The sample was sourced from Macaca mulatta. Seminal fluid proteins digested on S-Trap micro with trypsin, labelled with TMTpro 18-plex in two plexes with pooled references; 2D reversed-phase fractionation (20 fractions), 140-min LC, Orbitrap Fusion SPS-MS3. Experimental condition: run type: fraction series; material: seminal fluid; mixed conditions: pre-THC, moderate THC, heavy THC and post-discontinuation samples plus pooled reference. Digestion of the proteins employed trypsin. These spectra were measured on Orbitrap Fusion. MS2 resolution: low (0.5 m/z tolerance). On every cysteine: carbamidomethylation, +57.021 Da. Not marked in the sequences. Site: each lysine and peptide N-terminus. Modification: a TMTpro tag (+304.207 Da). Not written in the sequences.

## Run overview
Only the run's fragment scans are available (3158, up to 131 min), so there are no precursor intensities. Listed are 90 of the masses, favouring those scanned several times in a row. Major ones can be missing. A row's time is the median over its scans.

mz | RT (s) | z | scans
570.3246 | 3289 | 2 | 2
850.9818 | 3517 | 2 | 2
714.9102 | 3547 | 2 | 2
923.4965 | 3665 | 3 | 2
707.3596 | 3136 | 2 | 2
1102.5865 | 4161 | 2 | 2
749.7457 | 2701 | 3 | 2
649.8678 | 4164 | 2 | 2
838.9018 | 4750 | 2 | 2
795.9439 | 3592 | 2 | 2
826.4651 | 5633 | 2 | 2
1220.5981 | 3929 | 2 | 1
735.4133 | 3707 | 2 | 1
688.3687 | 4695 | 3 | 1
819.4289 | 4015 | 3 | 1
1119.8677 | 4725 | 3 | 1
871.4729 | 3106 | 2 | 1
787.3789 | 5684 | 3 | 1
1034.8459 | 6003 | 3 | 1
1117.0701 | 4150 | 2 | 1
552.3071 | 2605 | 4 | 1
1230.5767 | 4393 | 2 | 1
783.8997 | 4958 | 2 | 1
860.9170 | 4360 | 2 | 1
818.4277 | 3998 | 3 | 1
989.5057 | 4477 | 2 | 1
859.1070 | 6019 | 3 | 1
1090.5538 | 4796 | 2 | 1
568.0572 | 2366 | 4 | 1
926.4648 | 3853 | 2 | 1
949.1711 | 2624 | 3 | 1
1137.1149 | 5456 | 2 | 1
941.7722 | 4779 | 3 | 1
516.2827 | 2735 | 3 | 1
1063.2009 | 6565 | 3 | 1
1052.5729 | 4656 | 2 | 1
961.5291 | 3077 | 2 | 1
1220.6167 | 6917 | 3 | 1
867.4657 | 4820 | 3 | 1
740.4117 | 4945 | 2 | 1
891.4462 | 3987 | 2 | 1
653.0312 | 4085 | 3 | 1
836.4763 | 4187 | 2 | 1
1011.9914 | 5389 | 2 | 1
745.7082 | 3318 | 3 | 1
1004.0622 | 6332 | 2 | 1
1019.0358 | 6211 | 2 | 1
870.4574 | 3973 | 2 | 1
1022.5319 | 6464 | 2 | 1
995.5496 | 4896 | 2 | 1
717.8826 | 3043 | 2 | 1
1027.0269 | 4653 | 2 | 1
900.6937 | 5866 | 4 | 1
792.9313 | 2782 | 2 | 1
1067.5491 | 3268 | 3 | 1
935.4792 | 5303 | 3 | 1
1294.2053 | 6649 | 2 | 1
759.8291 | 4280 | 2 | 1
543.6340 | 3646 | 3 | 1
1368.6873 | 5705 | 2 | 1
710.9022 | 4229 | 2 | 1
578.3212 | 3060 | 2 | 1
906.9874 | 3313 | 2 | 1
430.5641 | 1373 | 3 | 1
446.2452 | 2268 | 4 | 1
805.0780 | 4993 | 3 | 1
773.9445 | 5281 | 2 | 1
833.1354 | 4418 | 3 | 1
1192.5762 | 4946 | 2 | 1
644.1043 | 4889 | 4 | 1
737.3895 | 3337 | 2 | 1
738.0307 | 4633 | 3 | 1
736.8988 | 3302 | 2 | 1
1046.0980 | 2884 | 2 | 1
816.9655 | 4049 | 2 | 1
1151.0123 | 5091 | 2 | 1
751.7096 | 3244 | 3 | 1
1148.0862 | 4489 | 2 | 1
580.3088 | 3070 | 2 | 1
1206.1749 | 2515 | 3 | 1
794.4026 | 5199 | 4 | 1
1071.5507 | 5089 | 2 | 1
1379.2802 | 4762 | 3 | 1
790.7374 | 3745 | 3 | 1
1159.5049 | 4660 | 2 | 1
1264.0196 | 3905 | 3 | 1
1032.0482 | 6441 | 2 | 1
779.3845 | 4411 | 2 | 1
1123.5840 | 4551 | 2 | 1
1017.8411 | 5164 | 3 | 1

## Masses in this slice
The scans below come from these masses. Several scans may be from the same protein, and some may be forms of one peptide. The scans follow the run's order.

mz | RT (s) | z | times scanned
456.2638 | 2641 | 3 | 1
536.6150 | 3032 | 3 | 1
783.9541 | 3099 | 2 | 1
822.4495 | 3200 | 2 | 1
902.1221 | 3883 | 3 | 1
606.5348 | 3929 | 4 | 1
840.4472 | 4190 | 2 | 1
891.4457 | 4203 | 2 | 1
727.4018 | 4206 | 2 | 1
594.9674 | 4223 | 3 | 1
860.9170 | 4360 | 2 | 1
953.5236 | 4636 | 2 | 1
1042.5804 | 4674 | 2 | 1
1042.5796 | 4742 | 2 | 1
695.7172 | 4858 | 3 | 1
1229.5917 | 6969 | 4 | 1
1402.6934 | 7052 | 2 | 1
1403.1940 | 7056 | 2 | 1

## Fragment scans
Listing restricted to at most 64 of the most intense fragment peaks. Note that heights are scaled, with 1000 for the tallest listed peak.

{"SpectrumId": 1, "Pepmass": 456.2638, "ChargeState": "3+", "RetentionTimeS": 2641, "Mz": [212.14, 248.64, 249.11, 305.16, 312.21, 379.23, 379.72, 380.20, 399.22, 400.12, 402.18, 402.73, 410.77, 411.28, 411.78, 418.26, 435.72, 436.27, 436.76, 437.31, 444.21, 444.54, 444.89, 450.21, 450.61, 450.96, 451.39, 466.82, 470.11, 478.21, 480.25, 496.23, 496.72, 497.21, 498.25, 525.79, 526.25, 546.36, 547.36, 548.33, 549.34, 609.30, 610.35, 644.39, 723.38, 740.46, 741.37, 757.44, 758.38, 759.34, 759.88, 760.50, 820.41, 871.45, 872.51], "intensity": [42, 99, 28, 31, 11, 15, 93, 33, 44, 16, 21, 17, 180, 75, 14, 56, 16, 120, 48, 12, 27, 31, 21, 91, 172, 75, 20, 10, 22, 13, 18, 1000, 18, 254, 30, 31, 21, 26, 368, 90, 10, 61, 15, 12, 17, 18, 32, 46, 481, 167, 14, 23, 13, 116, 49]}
Explained peaks:
- y4 2+, 248.64
- y5 2+, 305.16
- b4 2+, 379.72
- y3, 399.22
- y3 isotope, 400.12
- y7 2+, 410.77
- b1, 418.26
- b5 2+, 436.27
- precursor-H2O 3+, 450.61
- y4, 496.23
- b2, 547.36
- b2 isotope, 548.33
- y5, 609.30
- y5 isotope, 610.35
- y6, 723.38
- b4-NH3, 741.37
- b4, 758.38
- b4 isotope, 759.34
- y7, 820.41
- b5, 871.45
- b5 isotope, 872.51
Likeliest peptide: IEPNLPSHR, 99%
Source protein: Dipeptidyl peptidase 4 (DPP4, F6VRB0)

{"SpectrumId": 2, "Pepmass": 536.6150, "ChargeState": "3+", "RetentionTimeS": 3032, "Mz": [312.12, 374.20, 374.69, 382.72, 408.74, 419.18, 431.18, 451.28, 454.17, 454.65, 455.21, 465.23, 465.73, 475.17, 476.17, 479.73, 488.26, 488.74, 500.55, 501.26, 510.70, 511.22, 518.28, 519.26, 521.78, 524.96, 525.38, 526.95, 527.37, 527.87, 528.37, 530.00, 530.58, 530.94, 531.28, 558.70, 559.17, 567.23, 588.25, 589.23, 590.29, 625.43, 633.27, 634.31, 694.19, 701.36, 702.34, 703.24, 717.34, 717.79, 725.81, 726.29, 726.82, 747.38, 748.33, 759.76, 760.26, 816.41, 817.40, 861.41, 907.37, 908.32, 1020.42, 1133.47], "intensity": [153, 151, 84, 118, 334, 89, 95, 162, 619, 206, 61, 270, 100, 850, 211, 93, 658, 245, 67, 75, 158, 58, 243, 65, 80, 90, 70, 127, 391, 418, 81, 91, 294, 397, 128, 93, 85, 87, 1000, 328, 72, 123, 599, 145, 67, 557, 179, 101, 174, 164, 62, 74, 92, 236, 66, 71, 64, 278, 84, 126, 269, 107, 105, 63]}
Explained peaks:
- y2, 312.12
- b1, 419.18
- y6 2+, 431.18
- b5 2+, 454.17
- y3, 475.17
- y3 isotope, 476.17
- y7 2+, 488.26
- b2-NH3, 501.26
- b6 2+, 510.70
- b2, 518.28
- b2 isotope, 519.26
- precursor-H2O 3+, 530.94
- b7 2+, 567.23
- y4, 588.25
- y4 isotope, 589.23
- b3, 633.27
- b3 isotope, 634.31
- y5, 701.36
- y5 isotope, 702.34
- b9 2+, 717.34
- b4, 747.38
- b4 isotope, 748.33
- y6, 861.41
- b5, 907.37
- b5 isotope, 908.32
- b6, 1020.42
- b7, 1133.47
Likeliest peptide: NVDNCLLYHR, 99%
Source protein: Ectonucleotide pyrophosphatase/phosphodiesterase family member 3 (EGK_15350, G7MQD3)

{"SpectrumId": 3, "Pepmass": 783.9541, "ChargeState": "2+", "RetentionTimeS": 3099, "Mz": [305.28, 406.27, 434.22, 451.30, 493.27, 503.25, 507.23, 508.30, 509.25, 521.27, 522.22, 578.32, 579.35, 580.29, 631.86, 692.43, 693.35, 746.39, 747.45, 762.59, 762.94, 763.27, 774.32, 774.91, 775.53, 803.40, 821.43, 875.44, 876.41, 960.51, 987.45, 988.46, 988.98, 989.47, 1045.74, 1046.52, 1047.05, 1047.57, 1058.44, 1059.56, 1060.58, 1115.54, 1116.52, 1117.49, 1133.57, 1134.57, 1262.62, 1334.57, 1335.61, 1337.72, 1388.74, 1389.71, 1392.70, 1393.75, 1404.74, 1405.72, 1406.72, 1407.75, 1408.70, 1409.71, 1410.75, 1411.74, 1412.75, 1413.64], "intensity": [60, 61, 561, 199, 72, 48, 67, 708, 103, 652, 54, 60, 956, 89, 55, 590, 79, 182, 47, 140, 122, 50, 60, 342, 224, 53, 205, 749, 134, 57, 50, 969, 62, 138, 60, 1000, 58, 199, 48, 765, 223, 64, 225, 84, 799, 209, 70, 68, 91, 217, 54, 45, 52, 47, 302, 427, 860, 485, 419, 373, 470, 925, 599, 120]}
Explained peaks:
- a1, 406.27
- b1, 434.22
- y1, 451.30
- a2, 493.27
- b2-H2O, 503.25
- y2, 508.30
- y2 isotope, 509.25
- b2, 521.27
- b2 isotope, 522.22
- y3, 579.35
- y3 isotope, 580.29
- y4, 692.43
- y4 isotope, 693.35
- b4, 746.39
- b4 isotope, 747.45
- precursor-H2O 2+, 774.91
- y5-H2O, 803.40
- y5, 821.43
- b5, 875.44
- b5 isotope, 876.41
- a6, 960.51
- b6, 988.46
- y7, 1046.52
- b7, 1059.56
- b7 isotope, 1060.58
- y8-H2O, 1115.54
- b8, 1116.52
- b8 isotope, 1117.49
- y8, 1133.57
- y8 isotope, 1134.57
Likeliest peptide: ESPQEIAGK, 99%
Source protein: Sorbitol dehydrogenase (SORD, F6XVN0)

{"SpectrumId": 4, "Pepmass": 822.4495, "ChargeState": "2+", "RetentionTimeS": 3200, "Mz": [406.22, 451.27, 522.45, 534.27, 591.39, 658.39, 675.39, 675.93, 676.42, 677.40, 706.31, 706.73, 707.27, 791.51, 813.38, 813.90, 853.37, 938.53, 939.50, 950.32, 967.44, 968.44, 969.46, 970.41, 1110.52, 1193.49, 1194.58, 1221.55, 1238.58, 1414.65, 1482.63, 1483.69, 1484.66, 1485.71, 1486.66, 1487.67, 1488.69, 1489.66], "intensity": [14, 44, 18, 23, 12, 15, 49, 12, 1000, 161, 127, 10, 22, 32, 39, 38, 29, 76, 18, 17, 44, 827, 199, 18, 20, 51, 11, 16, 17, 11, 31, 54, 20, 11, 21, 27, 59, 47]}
Explained peaks:
- b1, 406.22
- y1, 451.27
- b2, 534.27
- y4-H2O, 658.39
- y4, 676.42
- y4 isotope, 677.40
- b4, 706.31
- y5, 791.51
- precursor-H2O 2+, 813.38
- b5, 853.37
- y6, 938.53
- y6 isotope, 939.50
- b6, 968.44
- b6 isotope, 969.46
- b9, 1193.49
- b9 isotope, 1194.58
Likeliest peptide: TQGDFDPGAK, 99%
Source protein: Angiotensin-converting enzyme (ACE, A0A1D5R9B8)

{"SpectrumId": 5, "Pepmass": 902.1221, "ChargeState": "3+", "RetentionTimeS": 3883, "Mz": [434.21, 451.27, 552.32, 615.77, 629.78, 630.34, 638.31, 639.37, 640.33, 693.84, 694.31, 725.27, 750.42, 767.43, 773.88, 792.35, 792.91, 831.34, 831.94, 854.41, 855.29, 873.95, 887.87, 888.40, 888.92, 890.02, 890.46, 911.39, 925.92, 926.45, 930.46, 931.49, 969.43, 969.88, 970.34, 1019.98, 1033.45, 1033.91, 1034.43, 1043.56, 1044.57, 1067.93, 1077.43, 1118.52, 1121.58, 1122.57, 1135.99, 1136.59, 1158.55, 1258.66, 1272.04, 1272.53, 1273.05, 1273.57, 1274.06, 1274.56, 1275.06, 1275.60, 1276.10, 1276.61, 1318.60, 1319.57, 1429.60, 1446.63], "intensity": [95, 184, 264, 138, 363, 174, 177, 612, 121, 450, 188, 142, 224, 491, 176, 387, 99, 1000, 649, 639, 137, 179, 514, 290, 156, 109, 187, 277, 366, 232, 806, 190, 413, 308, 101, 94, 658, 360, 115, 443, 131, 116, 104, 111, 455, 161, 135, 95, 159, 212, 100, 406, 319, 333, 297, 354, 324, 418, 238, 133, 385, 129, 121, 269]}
Explained peaks:
- b1, 434.21
- y1, 451.27
- y2, 552.32
- b9 2+, 629.78
- y3, 639.37
- y3 isotope, 640.33
- b10 2+, 693.84
- b4, 725.27
- y4-NH3, 750.42
- y4, 767.43
- b11 2+, 773.88
- y10 2+, 792.35
- b12 2+, 831.34
- b5, 854.41
- b5 isotope, 855.29
- b13 2+, 887.87
- b6, 911.39
- y13 2+, 925.92
- y5, 930.46
- y5 isotope, 931.49
- b14 2+, 969.43
- b15 2+, 1033.45
- y6, 1043.56
- y6 isotope, 1044.57
- b16-H2O 2+, 1067.93
- b16 2+, 1077.43
- b17-H2O 2+, 1118.52
- b8, 1121.58
- b8 isotope, 1122.57
- y17 2+, 1135.99
- y7, 1158.55
- b9, 1258.66
- y8, 1318.60
- y8 isotope, 1319.57
- y9, 1446.63
Likeliest peptide: EAGYEGPLHQCDIYQSTK, 99%
Source protein: Angiotensin-converting enzyme (ACE, A0A1D5R9B8)

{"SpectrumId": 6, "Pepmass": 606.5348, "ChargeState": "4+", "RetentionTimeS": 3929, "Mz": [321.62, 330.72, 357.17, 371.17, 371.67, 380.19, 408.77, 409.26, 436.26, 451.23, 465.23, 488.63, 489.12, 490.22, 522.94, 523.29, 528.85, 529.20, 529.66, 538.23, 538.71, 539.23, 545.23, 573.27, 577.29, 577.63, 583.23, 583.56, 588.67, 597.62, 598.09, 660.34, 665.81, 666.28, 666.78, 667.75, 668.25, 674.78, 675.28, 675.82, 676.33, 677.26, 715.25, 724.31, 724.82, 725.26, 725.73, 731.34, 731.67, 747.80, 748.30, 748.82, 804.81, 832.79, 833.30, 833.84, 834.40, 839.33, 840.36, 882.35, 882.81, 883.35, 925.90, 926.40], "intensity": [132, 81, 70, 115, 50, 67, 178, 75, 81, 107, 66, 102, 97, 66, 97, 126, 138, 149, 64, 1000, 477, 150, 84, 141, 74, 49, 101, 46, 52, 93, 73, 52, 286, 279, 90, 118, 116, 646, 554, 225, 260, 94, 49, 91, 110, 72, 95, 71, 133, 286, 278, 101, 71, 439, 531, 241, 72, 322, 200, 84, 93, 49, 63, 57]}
Explained peaks:
- b3 2+, 330.72
- b4 2+, 380.19
- b5 2+, 408.77
- b1, 436.26
- b6 2+, 465.23
- y8 2+, 538.23
- a2 or b7 2+, 545.23
- b2, 573.27
- b3, 660.34
- y11 2+, 667.75
- b10 2+, 674.78
- b11 2+, 724.31
- y12 2+, 747.80
- y14 2+, 833.30
- y6, 839.33
- y6 isotope, 840.36
- y15 2+, 882.35
- y16 2+, 925.90
Likeliest peptide: MHSVGICGSDVHYWEEGR, 99%
Source protein: Sorbitol dehydrogenase (SORD, F6XVN0)

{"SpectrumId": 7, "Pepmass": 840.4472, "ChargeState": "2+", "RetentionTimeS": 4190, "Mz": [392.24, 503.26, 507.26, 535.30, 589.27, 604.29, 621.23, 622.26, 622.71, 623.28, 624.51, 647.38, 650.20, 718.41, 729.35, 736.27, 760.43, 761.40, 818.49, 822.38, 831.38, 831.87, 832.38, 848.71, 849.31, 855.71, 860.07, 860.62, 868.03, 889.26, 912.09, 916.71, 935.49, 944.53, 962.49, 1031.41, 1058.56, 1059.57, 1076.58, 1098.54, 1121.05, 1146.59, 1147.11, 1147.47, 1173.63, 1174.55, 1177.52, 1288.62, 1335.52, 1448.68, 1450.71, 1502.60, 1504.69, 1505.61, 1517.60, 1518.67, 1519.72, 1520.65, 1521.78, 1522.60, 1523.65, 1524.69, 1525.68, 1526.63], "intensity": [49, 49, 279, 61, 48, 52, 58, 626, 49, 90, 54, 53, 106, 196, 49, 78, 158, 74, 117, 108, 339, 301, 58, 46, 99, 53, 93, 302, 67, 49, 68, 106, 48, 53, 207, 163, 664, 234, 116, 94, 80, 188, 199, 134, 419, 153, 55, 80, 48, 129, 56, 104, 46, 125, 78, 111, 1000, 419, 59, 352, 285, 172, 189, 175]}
Explained peaks:
- b1, 392.24
- y5, 503.26
- b2, 507.26
- b3, 622.26
- y7, 718.41
- b4, 736.27
- precursor-H2O 2+, 831.87
- b5, 849.31
- b6, 962.49
- y10, 1058.56
- y10 isotope, 1059.57
- b7, 1076.58
- y11, 1173.63
- y11 isotope, 1174.55
- b8, 1177.52
- y12, 1288.62
- b10, 1335.52
- b11, 1448.68
- b12, 1505.61
Likeliest peptide: SDDNLLNTSALGR, 99%
Source protein: BPI fold containing family B member 2 (BPIFB2, A0A5F7Z812)

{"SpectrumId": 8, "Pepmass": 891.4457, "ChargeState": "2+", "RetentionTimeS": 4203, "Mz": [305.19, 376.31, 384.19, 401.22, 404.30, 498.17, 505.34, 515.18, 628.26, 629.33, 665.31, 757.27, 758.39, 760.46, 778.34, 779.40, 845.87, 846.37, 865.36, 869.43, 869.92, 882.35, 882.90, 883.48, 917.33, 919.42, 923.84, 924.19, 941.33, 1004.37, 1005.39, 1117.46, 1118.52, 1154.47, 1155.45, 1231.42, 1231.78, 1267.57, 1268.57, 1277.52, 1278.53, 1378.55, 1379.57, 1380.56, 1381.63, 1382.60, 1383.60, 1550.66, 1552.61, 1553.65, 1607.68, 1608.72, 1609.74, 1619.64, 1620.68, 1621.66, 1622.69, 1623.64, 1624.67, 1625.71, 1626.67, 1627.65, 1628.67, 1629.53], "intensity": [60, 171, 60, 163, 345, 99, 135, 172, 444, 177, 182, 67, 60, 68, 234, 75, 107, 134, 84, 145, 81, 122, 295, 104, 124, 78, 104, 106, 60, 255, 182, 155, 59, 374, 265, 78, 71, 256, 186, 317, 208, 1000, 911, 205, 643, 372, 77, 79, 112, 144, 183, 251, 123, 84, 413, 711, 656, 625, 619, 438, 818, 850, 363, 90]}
Explained peaks:
- a1, 376.31
- y3-NH3, 384.19
- y3, 401.22
- b1, 404.30
- y4-NH3, 498.17
- b2, 505.34
- y4, 515.18
- y5, 628.26
- y5 isotope, 629.33
- b3, 665.31
- y6, 757.27
- b4-H2O, 760.46
- b4, 778.34
- b4 isotope, 779.40
- b5, 865.36
- precursor-H2O 2+, 882.35
- y7, 917.33
- y8, 1004.37
- y8 isotope, 1005.39
- y9, 1117.46
- y9 isotope, 1118.52
- b7, 1154.47
- b7 isotope, 1155.45
- b8, 1267.57
- b8 isotope, 1268.57
- y10, 1277.52
- y10 isotope, 1278.53
- y11, 1378.55
- y11 isotope, 1379.57
- b9, 1381.63
- b9 isotope, 1382.60
- b11, 1607.68
Likeliest peptide: VTCLSCELNPER, 99%
Source protein: Dipeptidyl peptidase 4 (DPP4, F6VRB0)

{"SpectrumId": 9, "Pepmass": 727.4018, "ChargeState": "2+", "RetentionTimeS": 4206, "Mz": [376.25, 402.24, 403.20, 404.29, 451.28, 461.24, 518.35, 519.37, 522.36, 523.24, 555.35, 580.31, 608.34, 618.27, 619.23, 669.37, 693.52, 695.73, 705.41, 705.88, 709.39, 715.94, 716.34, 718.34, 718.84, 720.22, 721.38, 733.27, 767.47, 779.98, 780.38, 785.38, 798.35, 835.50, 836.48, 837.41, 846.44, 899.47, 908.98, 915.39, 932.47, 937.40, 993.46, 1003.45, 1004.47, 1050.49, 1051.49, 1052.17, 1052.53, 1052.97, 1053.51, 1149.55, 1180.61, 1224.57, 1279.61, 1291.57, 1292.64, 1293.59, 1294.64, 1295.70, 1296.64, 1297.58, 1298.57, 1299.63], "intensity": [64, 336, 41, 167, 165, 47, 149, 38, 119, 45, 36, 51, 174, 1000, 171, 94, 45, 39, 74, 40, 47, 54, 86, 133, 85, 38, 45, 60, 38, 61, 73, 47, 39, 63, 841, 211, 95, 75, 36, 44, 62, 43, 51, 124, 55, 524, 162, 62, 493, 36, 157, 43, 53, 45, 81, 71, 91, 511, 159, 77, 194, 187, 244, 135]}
Explained peaks:
- a1, 376.25
- y3, 402.24
- y3 isotope, 403.20
- b1, 404.29
- b2, 461.24
- a3, 580.31
- b3, 608.34
- y5, 618.27
- y5 isotope, 619.23
- a4, 693.52
- y6-NH3, 716.34
- precursor-H2O 2+, 718.34
- b4, 721.38
- y6, 733.27
- b5, 836.48
- b5 isotope, 837.41
- y7, 846.44
- b6, 937.40
- y8, 993.46
- y9, 1050.49
- y9 isotope, 1051.49
- b7, 1052.53
- b8, 1180.61
- b9, 1279.61
Likeliest peptide: VGFIDTDQVR, 99%
Source protein: BPI fold containing family B member 2 (BPIFB2, A0A5F7Z812)

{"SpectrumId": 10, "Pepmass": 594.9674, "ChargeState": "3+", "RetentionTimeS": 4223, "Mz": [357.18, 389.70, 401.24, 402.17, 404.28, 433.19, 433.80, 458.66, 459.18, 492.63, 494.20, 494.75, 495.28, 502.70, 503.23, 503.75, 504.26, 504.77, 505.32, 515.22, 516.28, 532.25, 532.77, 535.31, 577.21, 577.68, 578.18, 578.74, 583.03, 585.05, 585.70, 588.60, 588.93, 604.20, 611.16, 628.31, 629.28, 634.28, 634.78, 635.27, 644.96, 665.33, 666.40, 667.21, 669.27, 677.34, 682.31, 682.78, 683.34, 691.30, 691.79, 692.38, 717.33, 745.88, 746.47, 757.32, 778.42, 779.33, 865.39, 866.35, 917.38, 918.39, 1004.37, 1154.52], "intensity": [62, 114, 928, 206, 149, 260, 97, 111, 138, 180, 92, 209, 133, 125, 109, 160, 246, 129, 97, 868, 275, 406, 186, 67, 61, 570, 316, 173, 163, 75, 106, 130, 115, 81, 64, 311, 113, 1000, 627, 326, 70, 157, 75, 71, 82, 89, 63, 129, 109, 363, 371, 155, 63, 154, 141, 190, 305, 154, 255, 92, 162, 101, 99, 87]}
Explained peaks:
- y3, 401.24
- y3 isotope, 402.17
- b1, 404.28
- y7 2+, 459.18
- y8 2+, 502.70
- b6-H2O 2+, 504.26
- y4, 515.22
- y4 isotope, 516.28
- b7 2+, 577.68
- precursor-H2O 3+, 588.60
- y5, 628.31
- y5 isotope, 629.28
- b8 2+, 634.28
- b3, 665.33
- b3 isotope, 666.40
- b9-H2O 2+, 682.31
- b9 2+, 691.79
- y6, 757.32
- b4, 778.42
- b4 isotope, 779.33
- b5, 865.39
- b5 isotope, 866.35
- y7, 917.38
- y7 isotope, 918.39
- y8, 1004.37
- b7, 1154.52
Likeliest peptide: VTCLSCELNPER isolated at M+1, 99%
Source protein: Dipeptidyl peptidase 4 (DPP4, F6VRB0)

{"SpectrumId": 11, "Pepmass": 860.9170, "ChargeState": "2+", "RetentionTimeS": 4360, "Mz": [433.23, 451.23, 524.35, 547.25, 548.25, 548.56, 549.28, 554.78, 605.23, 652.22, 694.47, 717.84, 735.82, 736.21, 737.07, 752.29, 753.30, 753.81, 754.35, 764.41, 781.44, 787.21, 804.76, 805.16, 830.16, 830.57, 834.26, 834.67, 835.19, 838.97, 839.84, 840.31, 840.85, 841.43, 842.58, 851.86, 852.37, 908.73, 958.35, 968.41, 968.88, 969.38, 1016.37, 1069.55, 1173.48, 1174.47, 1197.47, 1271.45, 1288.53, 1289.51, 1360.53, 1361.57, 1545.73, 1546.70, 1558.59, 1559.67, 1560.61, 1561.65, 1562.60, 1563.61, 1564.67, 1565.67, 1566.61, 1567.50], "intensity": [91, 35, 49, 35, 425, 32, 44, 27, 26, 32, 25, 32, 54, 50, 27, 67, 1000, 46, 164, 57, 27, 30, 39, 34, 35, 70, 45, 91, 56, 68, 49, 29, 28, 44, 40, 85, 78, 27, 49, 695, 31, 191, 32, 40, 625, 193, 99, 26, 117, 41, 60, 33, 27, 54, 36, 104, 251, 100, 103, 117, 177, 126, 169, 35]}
Explained peaks:
- b1, 433.23
- y3, 524.35
- b2, 548.25
- b3, 605.23
- y5, 652.22
- y6-NH3, 736.21
- y6-NH3 isotope, 737.07
- b4, 752.29
- y6, 753.30
- precursor-H2O 2+, 851.86
- b6, 968.41
- y8, 969.38
- b7, 1069.55
- y10, 1173.48
- y10 isotope, 1174.47
- b9, 1197.47
- y11-NH3, 1271.45
- y11, 1288.53
- y11 isotope, 1289.51
- b10, 1360.53
- b10 isotope, 1361.57
- b11, 1546.70
Likeliest peptide: QDGFTDTGAYWR, 99%
Source protein: Angiotensin-converting enzyme (ACE, A0A1D5R9B8)

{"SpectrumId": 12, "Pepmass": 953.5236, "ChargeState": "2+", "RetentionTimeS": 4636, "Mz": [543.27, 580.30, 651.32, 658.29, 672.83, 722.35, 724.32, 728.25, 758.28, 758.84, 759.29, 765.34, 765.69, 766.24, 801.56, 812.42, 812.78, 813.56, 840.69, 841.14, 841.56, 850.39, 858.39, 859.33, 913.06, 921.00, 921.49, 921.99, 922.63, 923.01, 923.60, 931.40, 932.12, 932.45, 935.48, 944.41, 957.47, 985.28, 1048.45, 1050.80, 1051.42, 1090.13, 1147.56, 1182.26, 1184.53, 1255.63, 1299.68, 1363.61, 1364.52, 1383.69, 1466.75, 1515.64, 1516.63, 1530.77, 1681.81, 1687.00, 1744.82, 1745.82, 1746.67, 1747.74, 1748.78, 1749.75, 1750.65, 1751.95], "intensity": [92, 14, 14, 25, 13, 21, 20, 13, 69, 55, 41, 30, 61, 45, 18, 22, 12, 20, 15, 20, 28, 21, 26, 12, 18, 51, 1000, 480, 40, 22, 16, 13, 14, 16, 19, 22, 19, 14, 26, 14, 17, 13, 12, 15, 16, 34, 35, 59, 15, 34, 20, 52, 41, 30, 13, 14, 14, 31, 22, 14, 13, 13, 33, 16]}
Explained peaks:
- y5, 543.27
- y6, 658.29
- b5, 722.35
- y7, 759.29
- b6, 850.39
- y8, 858.39
- y8 isotope, 859.33
- a7, 921.49
- precursor-H2O 2+, 944.41
- b8, 1048.45
- b9, 1147.56
- y12, 1255.63
- b11, 1363.61
- b11 isotope, 1364.52
- y14, 1383.69
- y15, 1530.77
Likeliest peptide: AM[Oxidation]GAAQVVVTDLSAPR, 99%
Source protein: Sorbitol dehydrogenase (SORD, F6XVN0)

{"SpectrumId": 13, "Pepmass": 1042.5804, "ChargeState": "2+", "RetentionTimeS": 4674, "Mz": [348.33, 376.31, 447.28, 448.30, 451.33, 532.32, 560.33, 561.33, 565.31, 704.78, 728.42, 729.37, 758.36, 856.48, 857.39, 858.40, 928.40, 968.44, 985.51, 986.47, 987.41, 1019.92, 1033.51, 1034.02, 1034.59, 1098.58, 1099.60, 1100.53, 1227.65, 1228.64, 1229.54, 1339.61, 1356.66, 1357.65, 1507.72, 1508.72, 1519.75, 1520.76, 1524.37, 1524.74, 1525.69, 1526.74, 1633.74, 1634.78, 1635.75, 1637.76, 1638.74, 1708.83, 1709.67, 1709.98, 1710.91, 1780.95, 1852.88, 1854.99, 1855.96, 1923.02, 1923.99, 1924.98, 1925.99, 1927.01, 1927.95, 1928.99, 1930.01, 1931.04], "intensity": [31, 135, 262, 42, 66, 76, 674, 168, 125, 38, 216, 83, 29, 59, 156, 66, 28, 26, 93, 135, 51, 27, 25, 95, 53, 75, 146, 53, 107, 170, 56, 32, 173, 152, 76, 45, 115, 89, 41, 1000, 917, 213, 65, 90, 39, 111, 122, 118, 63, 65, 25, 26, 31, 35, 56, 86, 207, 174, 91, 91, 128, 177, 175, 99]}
Explained peaks:
- a1, 348.33
- b1, 376.31
- b2, 447.28
- b2 isotope, 448.30
- y1, 451.33
- a3, 532.32
- b3, 560.33
- b3 isotope, 561.33
- y2, 565.31
- y3 or b5, 728.42
- b6, 856.48
- y4, 857.39
- y4 isotope, 858.40
- b7, 985.51
- y5, 986.47
- y5 isotope, 987.41
- precursor-H2O 2+, 1033.51
- b8, 1098.58
- y6, 1099.60
- y6 isotope, 1100.53
- b9, 1227.65
- y7, 1228.64
- y7 isotope, 1229.54
- y8 or b10, 1356.66
- y10-NH3, 1507.72
- y10-NH3 isotope, 1508.72
- b11, 1519.75
- b11 isotope, 1520.76
- y10, 1524.74
- y10 isotope, 1525.69
- b12, 1633.74
- y11, 1637.76
- y11 isotope, 1638.74
- y12, 1708.83
- y12 isotope, 1709.67
Likeliest peptide: AALPAQELEEYNK, 99%
Source protein: Angiotensin-converting enzyme (ACE, A0A1D5R9B8)

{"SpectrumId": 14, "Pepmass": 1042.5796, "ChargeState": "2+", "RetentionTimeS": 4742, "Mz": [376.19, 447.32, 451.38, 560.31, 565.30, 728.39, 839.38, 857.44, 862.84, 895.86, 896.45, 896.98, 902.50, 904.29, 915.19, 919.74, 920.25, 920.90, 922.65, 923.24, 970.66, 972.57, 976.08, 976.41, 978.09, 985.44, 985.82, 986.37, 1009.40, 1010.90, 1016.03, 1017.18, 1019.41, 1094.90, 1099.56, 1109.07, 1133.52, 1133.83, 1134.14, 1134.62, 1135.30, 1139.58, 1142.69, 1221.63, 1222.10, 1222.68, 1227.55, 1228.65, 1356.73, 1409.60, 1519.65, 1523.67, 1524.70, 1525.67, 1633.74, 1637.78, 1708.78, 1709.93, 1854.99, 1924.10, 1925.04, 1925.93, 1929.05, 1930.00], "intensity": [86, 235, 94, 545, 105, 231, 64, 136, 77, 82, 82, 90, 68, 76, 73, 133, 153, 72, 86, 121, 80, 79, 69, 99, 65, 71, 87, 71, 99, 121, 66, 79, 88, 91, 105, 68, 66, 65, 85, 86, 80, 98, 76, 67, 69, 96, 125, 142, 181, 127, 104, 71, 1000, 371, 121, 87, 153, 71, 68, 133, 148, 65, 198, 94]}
The same precursor as scan 13. Shared peaks include that scan's y1, y2, y4, y6, y7, y10, y11 and y12.
Explained peaks:
- b1, 376.19
- b2, 447.32
- y1, 451.38
- b3, 560.31
- y2, 565.30
- y3 or b5, 728.39
- y4, 857.44
- b7, 985.44
- y6, 1099.56
- b9, 1227.55
- y7, 1228.65
- y8 or b10, 1356.73
- y9-H2O, 1409.60
- b11, 1519.65
- y10, 1524.70
- y10 isotope, 1525.67
- b12, 1633.74
- y11, 1637.78
- y12, 1708.78
- y12 isotope, 1709.93
Likeliest peptide: AALPAQELEEYNK, 99%
Source protein: Angiotensin-converting enzyme (ACE, A0A1D5R9B8)

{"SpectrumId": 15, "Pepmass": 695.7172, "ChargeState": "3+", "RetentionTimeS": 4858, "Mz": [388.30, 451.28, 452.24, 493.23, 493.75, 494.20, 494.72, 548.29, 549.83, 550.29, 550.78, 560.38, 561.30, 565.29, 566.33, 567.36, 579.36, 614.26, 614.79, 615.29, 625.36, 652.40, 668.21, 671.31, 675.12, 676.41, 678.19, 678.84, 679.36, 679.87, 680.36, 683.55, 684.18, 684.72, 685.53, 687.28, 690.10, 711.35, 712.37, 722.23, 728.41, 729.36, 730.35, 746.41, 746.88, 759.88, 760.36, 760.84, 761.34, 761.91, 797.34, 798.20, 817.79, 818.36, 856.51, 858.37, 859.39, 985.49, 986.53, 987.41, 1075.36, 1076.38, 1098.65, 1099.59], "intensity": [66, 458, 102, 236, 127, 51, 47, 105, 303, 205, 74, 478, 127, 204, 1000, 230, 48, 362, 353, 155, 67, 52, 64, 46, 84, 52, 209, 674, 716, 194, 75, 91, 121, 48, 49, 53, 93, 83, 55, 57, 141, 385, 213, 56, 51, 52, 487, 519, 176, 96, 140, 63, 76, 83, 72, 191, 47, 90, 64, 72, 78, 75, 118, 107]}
Relative to scan 13, this peptide measures about 0.98 Da heavier. Shared peaks include scan 13's b3, b6, b7, b8 and y1.
Explained peaks:
- y1, 451.28
- y1 isotope, 452.24
- b7 2+, 493.23
- y2-H2O, 548.29
- b8 2+, 549.83
- b3, 560.38
- b3 isotope, 561.30
- y2, 566.33
- y2 isotope, 567.36
- b9 2+, 614.26
- b10 2+, 678.84
- y3-H2O, 711.35
- b5, 728.41
- y3, 729.36
- y3 isotope, 730.35
- b11 2+, 760.84
- b12 2+, 818.36
- b6, 856.51
- y4, 858.37
- y4 isotope, 859.39
- b7, 985.49
- b7 isotope, 986.53
- y5, 987.41
- b8, 1098.65
Likeliest peptide: AALPAQELEEYN[Deamidated]K, 98%
Source protein: Angiotensin-converting enzyme (ACE, A0A1D5R9B8)

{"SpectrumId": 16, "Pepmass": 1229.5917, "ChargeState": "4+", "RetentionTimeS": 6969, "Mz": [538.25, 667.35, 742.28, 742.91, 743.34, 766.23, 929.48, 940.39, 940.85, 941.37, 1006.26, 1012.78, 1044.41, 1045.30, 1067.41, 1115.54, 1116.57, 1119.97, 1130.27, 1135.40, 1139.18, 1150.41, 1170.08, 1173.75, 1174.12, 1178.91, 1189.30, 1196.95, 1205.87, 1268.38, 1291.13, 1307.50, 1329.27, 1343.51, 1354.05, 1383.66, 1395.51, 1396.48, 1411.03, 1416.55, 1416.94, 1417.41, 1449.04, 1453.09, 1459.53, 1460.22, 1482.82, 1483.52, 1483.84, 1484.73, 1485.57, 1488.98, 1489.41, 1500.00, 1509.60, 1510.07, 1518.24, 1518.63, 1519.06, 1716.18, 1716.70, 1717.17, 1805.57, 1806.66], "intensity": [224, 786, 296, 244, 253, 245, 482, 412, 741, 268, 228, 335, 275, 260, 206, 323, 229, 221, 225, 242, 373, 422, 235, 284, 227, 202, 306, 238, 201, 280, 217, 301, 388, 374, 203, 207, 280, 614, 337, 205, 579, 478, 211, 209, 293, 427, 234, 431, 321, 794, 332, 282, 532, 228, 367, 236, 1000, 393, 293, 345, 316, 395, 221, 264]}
Explained peaks: no assignments
Likeliest peptide: unidentified

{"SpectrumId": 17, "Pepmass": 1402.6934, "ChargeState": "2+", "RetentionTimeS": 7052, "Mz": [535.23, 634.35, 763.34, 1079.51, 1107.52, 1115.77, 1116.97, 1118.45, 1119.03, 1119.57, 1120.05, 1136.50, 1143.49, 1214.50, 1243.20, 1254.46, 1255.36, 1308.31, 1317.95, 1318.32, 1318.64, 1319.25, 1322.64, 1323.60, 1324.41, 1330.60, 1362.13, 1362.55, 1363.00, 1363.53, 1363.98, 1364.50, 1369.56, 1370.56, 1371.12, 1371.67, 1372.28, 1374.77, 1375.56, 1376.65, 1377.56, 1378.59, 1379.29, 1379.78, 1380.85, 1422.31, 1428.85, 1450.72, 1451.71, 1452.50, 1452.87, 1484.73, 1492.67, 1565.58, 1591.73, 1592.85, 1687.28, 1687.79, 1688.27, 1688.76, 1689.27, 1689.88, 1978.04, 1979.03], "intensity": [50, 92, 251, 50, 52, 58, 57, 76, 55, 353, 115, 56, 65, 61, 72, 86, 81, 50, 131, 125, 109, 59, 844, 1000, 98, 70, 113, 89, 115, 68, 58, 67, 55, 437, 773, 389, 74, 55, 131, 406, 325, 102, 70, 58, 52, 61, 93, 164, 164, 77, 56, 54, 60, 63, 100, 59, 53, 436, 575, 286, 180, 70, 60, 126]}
Explained peaks:
- b2, 535.23
- b3, 634.35
- b4, 763.34
- b7-H2O, 1118.45
- b7, 1136.50
- b10, 1492.67
- b11, 1591.73
- b11 isotope, 1592.85
Likeliest peptide: TEVEPFENIEVYNLM[Oxidation]CDLLR, 90%
Source protein: Ectonucleotide pyrophosphatase/phosphodiesterase family member 3 (EGK_15350, G7MQD3)

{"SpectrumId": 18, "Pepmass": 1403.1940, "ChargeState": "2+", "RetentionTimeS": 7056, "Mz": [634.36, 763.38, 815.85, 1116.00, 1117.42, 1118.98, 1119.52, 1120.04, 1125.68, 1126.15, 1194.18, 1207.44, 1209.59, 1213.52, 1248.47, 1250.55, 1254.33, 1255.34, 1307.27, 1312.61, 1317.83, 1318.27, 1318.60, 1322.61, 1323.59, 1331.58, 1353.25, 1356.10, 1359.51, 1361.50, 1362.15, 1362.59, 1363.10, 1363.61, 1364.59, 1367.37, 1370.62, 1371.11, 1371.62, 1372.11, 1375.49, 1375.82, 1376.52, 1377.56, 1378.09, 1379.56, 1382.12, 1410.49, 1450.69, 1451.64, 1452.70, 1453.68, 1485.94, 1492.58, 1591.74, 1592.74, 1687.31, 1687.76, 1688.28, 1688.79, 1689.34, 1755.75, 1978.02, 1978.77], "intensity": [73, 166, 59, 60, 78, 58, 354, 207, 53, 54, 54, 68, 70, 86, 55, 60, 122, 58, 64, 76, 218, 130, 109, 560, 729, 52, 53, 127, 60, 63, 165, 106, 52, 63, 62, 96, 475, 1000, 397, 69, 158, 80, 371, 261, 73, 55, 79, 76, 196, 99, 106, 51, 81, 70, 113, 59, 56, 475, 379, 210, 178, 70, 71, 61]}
Explained peaks:
- b3, 634.36
- b4, 763.38
- y9, 1213.52
- b8, 1250.55
- y10, 1312.61
- b10, 1492.58
- b11, 1591.74
- b11 isotope, 1592.74
Likeliest peptide: TEVEPFENIEVYNLM[Oxidation]CDLLR isolated at M+1, 65%; alternatively another sequence or form, 35%
Source protein: Ectonucleotide pyrophosphatase/phosphodiesterase family member 3 (EGK_15350, G7MQD3), if the peptide is right

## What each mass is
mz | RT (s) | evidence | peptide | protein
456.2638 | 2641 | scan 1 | IEPNLPSHR | DPP4
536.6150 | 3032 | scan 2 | NVDNCLLYHR | Ectonucleotide pyrophosphatase/phosphodiesterase family member 3 (G7MQD3)
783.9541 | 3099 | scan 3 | ESPQEIAGK | SORD
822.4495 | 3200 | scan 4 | TQGDFDPGAK | ACE
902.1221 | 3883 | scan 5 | EAGYEGPLHQCDIYQSTK | ACE
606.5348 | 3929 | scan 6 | MHSVGICGSDVHYWEEGR | SORD
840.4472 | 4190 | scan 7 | SDDNLLNTSALGR | BPIFB2
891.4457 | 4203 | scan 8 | VTCLSCELNPER | DPP4
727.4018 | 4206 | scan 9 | VGFIDTDQVR | BPIFB2
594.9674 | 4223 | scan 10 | VTCLSCELNPER isolated at M+1 | DPP4
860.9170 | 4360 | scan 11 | QDGFTDTGAYWR | ACE
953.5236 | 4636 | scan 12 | AM[Oxidation]GAAQVVVTDLSAPR | SORD
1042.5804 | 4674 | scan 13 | AALPAQELEEYNK | ACE
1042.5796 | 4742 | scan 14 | AALPAQELEEYNK | ACE
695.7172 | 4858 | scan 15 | AALPAQELEEYN[Deamidated]K | ACE
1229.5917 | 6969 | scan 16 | not assigned | -
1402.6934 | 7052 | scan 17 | TEVEPFENIEVYNLM[Oxidation]CDLLR | Ectonucleotide pyrophosphatase/phosphodiesterase family member 3 (G7MQD3)
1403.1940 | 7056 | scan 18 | TEVEPFENIEVYNLM[Oxidation]CDLLR isolated at M+1 (uncertain) | Ectonucleotide pyrophosphatase/phosphodiesterase family member 3 (G7MQD3), if the peptide is right

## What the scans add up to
- Scans 1, 8 and 10: 2 peptides of Dipeptidyl peptidase 4 (DPP4, F6VRB0). These scans cover residues 176-184 and 442-453 of its 766 residues.
- Scans 2 and 17: 2 peptides of Ectonucleotide pyrophosphatase/phosphodiesterase family member 3 (EGK_15350, G7MQD3). These scans cover residues 506-525 and 618-627 of its 874 residues. Scan 18 may belong here too.
- Scans 3, 6 and 12: 3 peptides of Sorbitol dehydrogenase (SORD, F6XVN0). These scans cover residues 39-56, 194-209 and 227-235 of its 357 residues.
- Scans 4, 5, 11, 13, 14 and 15: 4 peptides of Angiotensin-converting enzyme (ACE, A0A1D5R9B8). These scans cover residues 218-229, 548-565, 731-743 and 1108-1117 of its 1307 residues.
- Scans 7 and 9: 2 peptides of BPI fold containing family B member 2 (BPIFB2, A0A5F7Z812). These scans cover residues 287-299 and 394-403 of its 458 residues.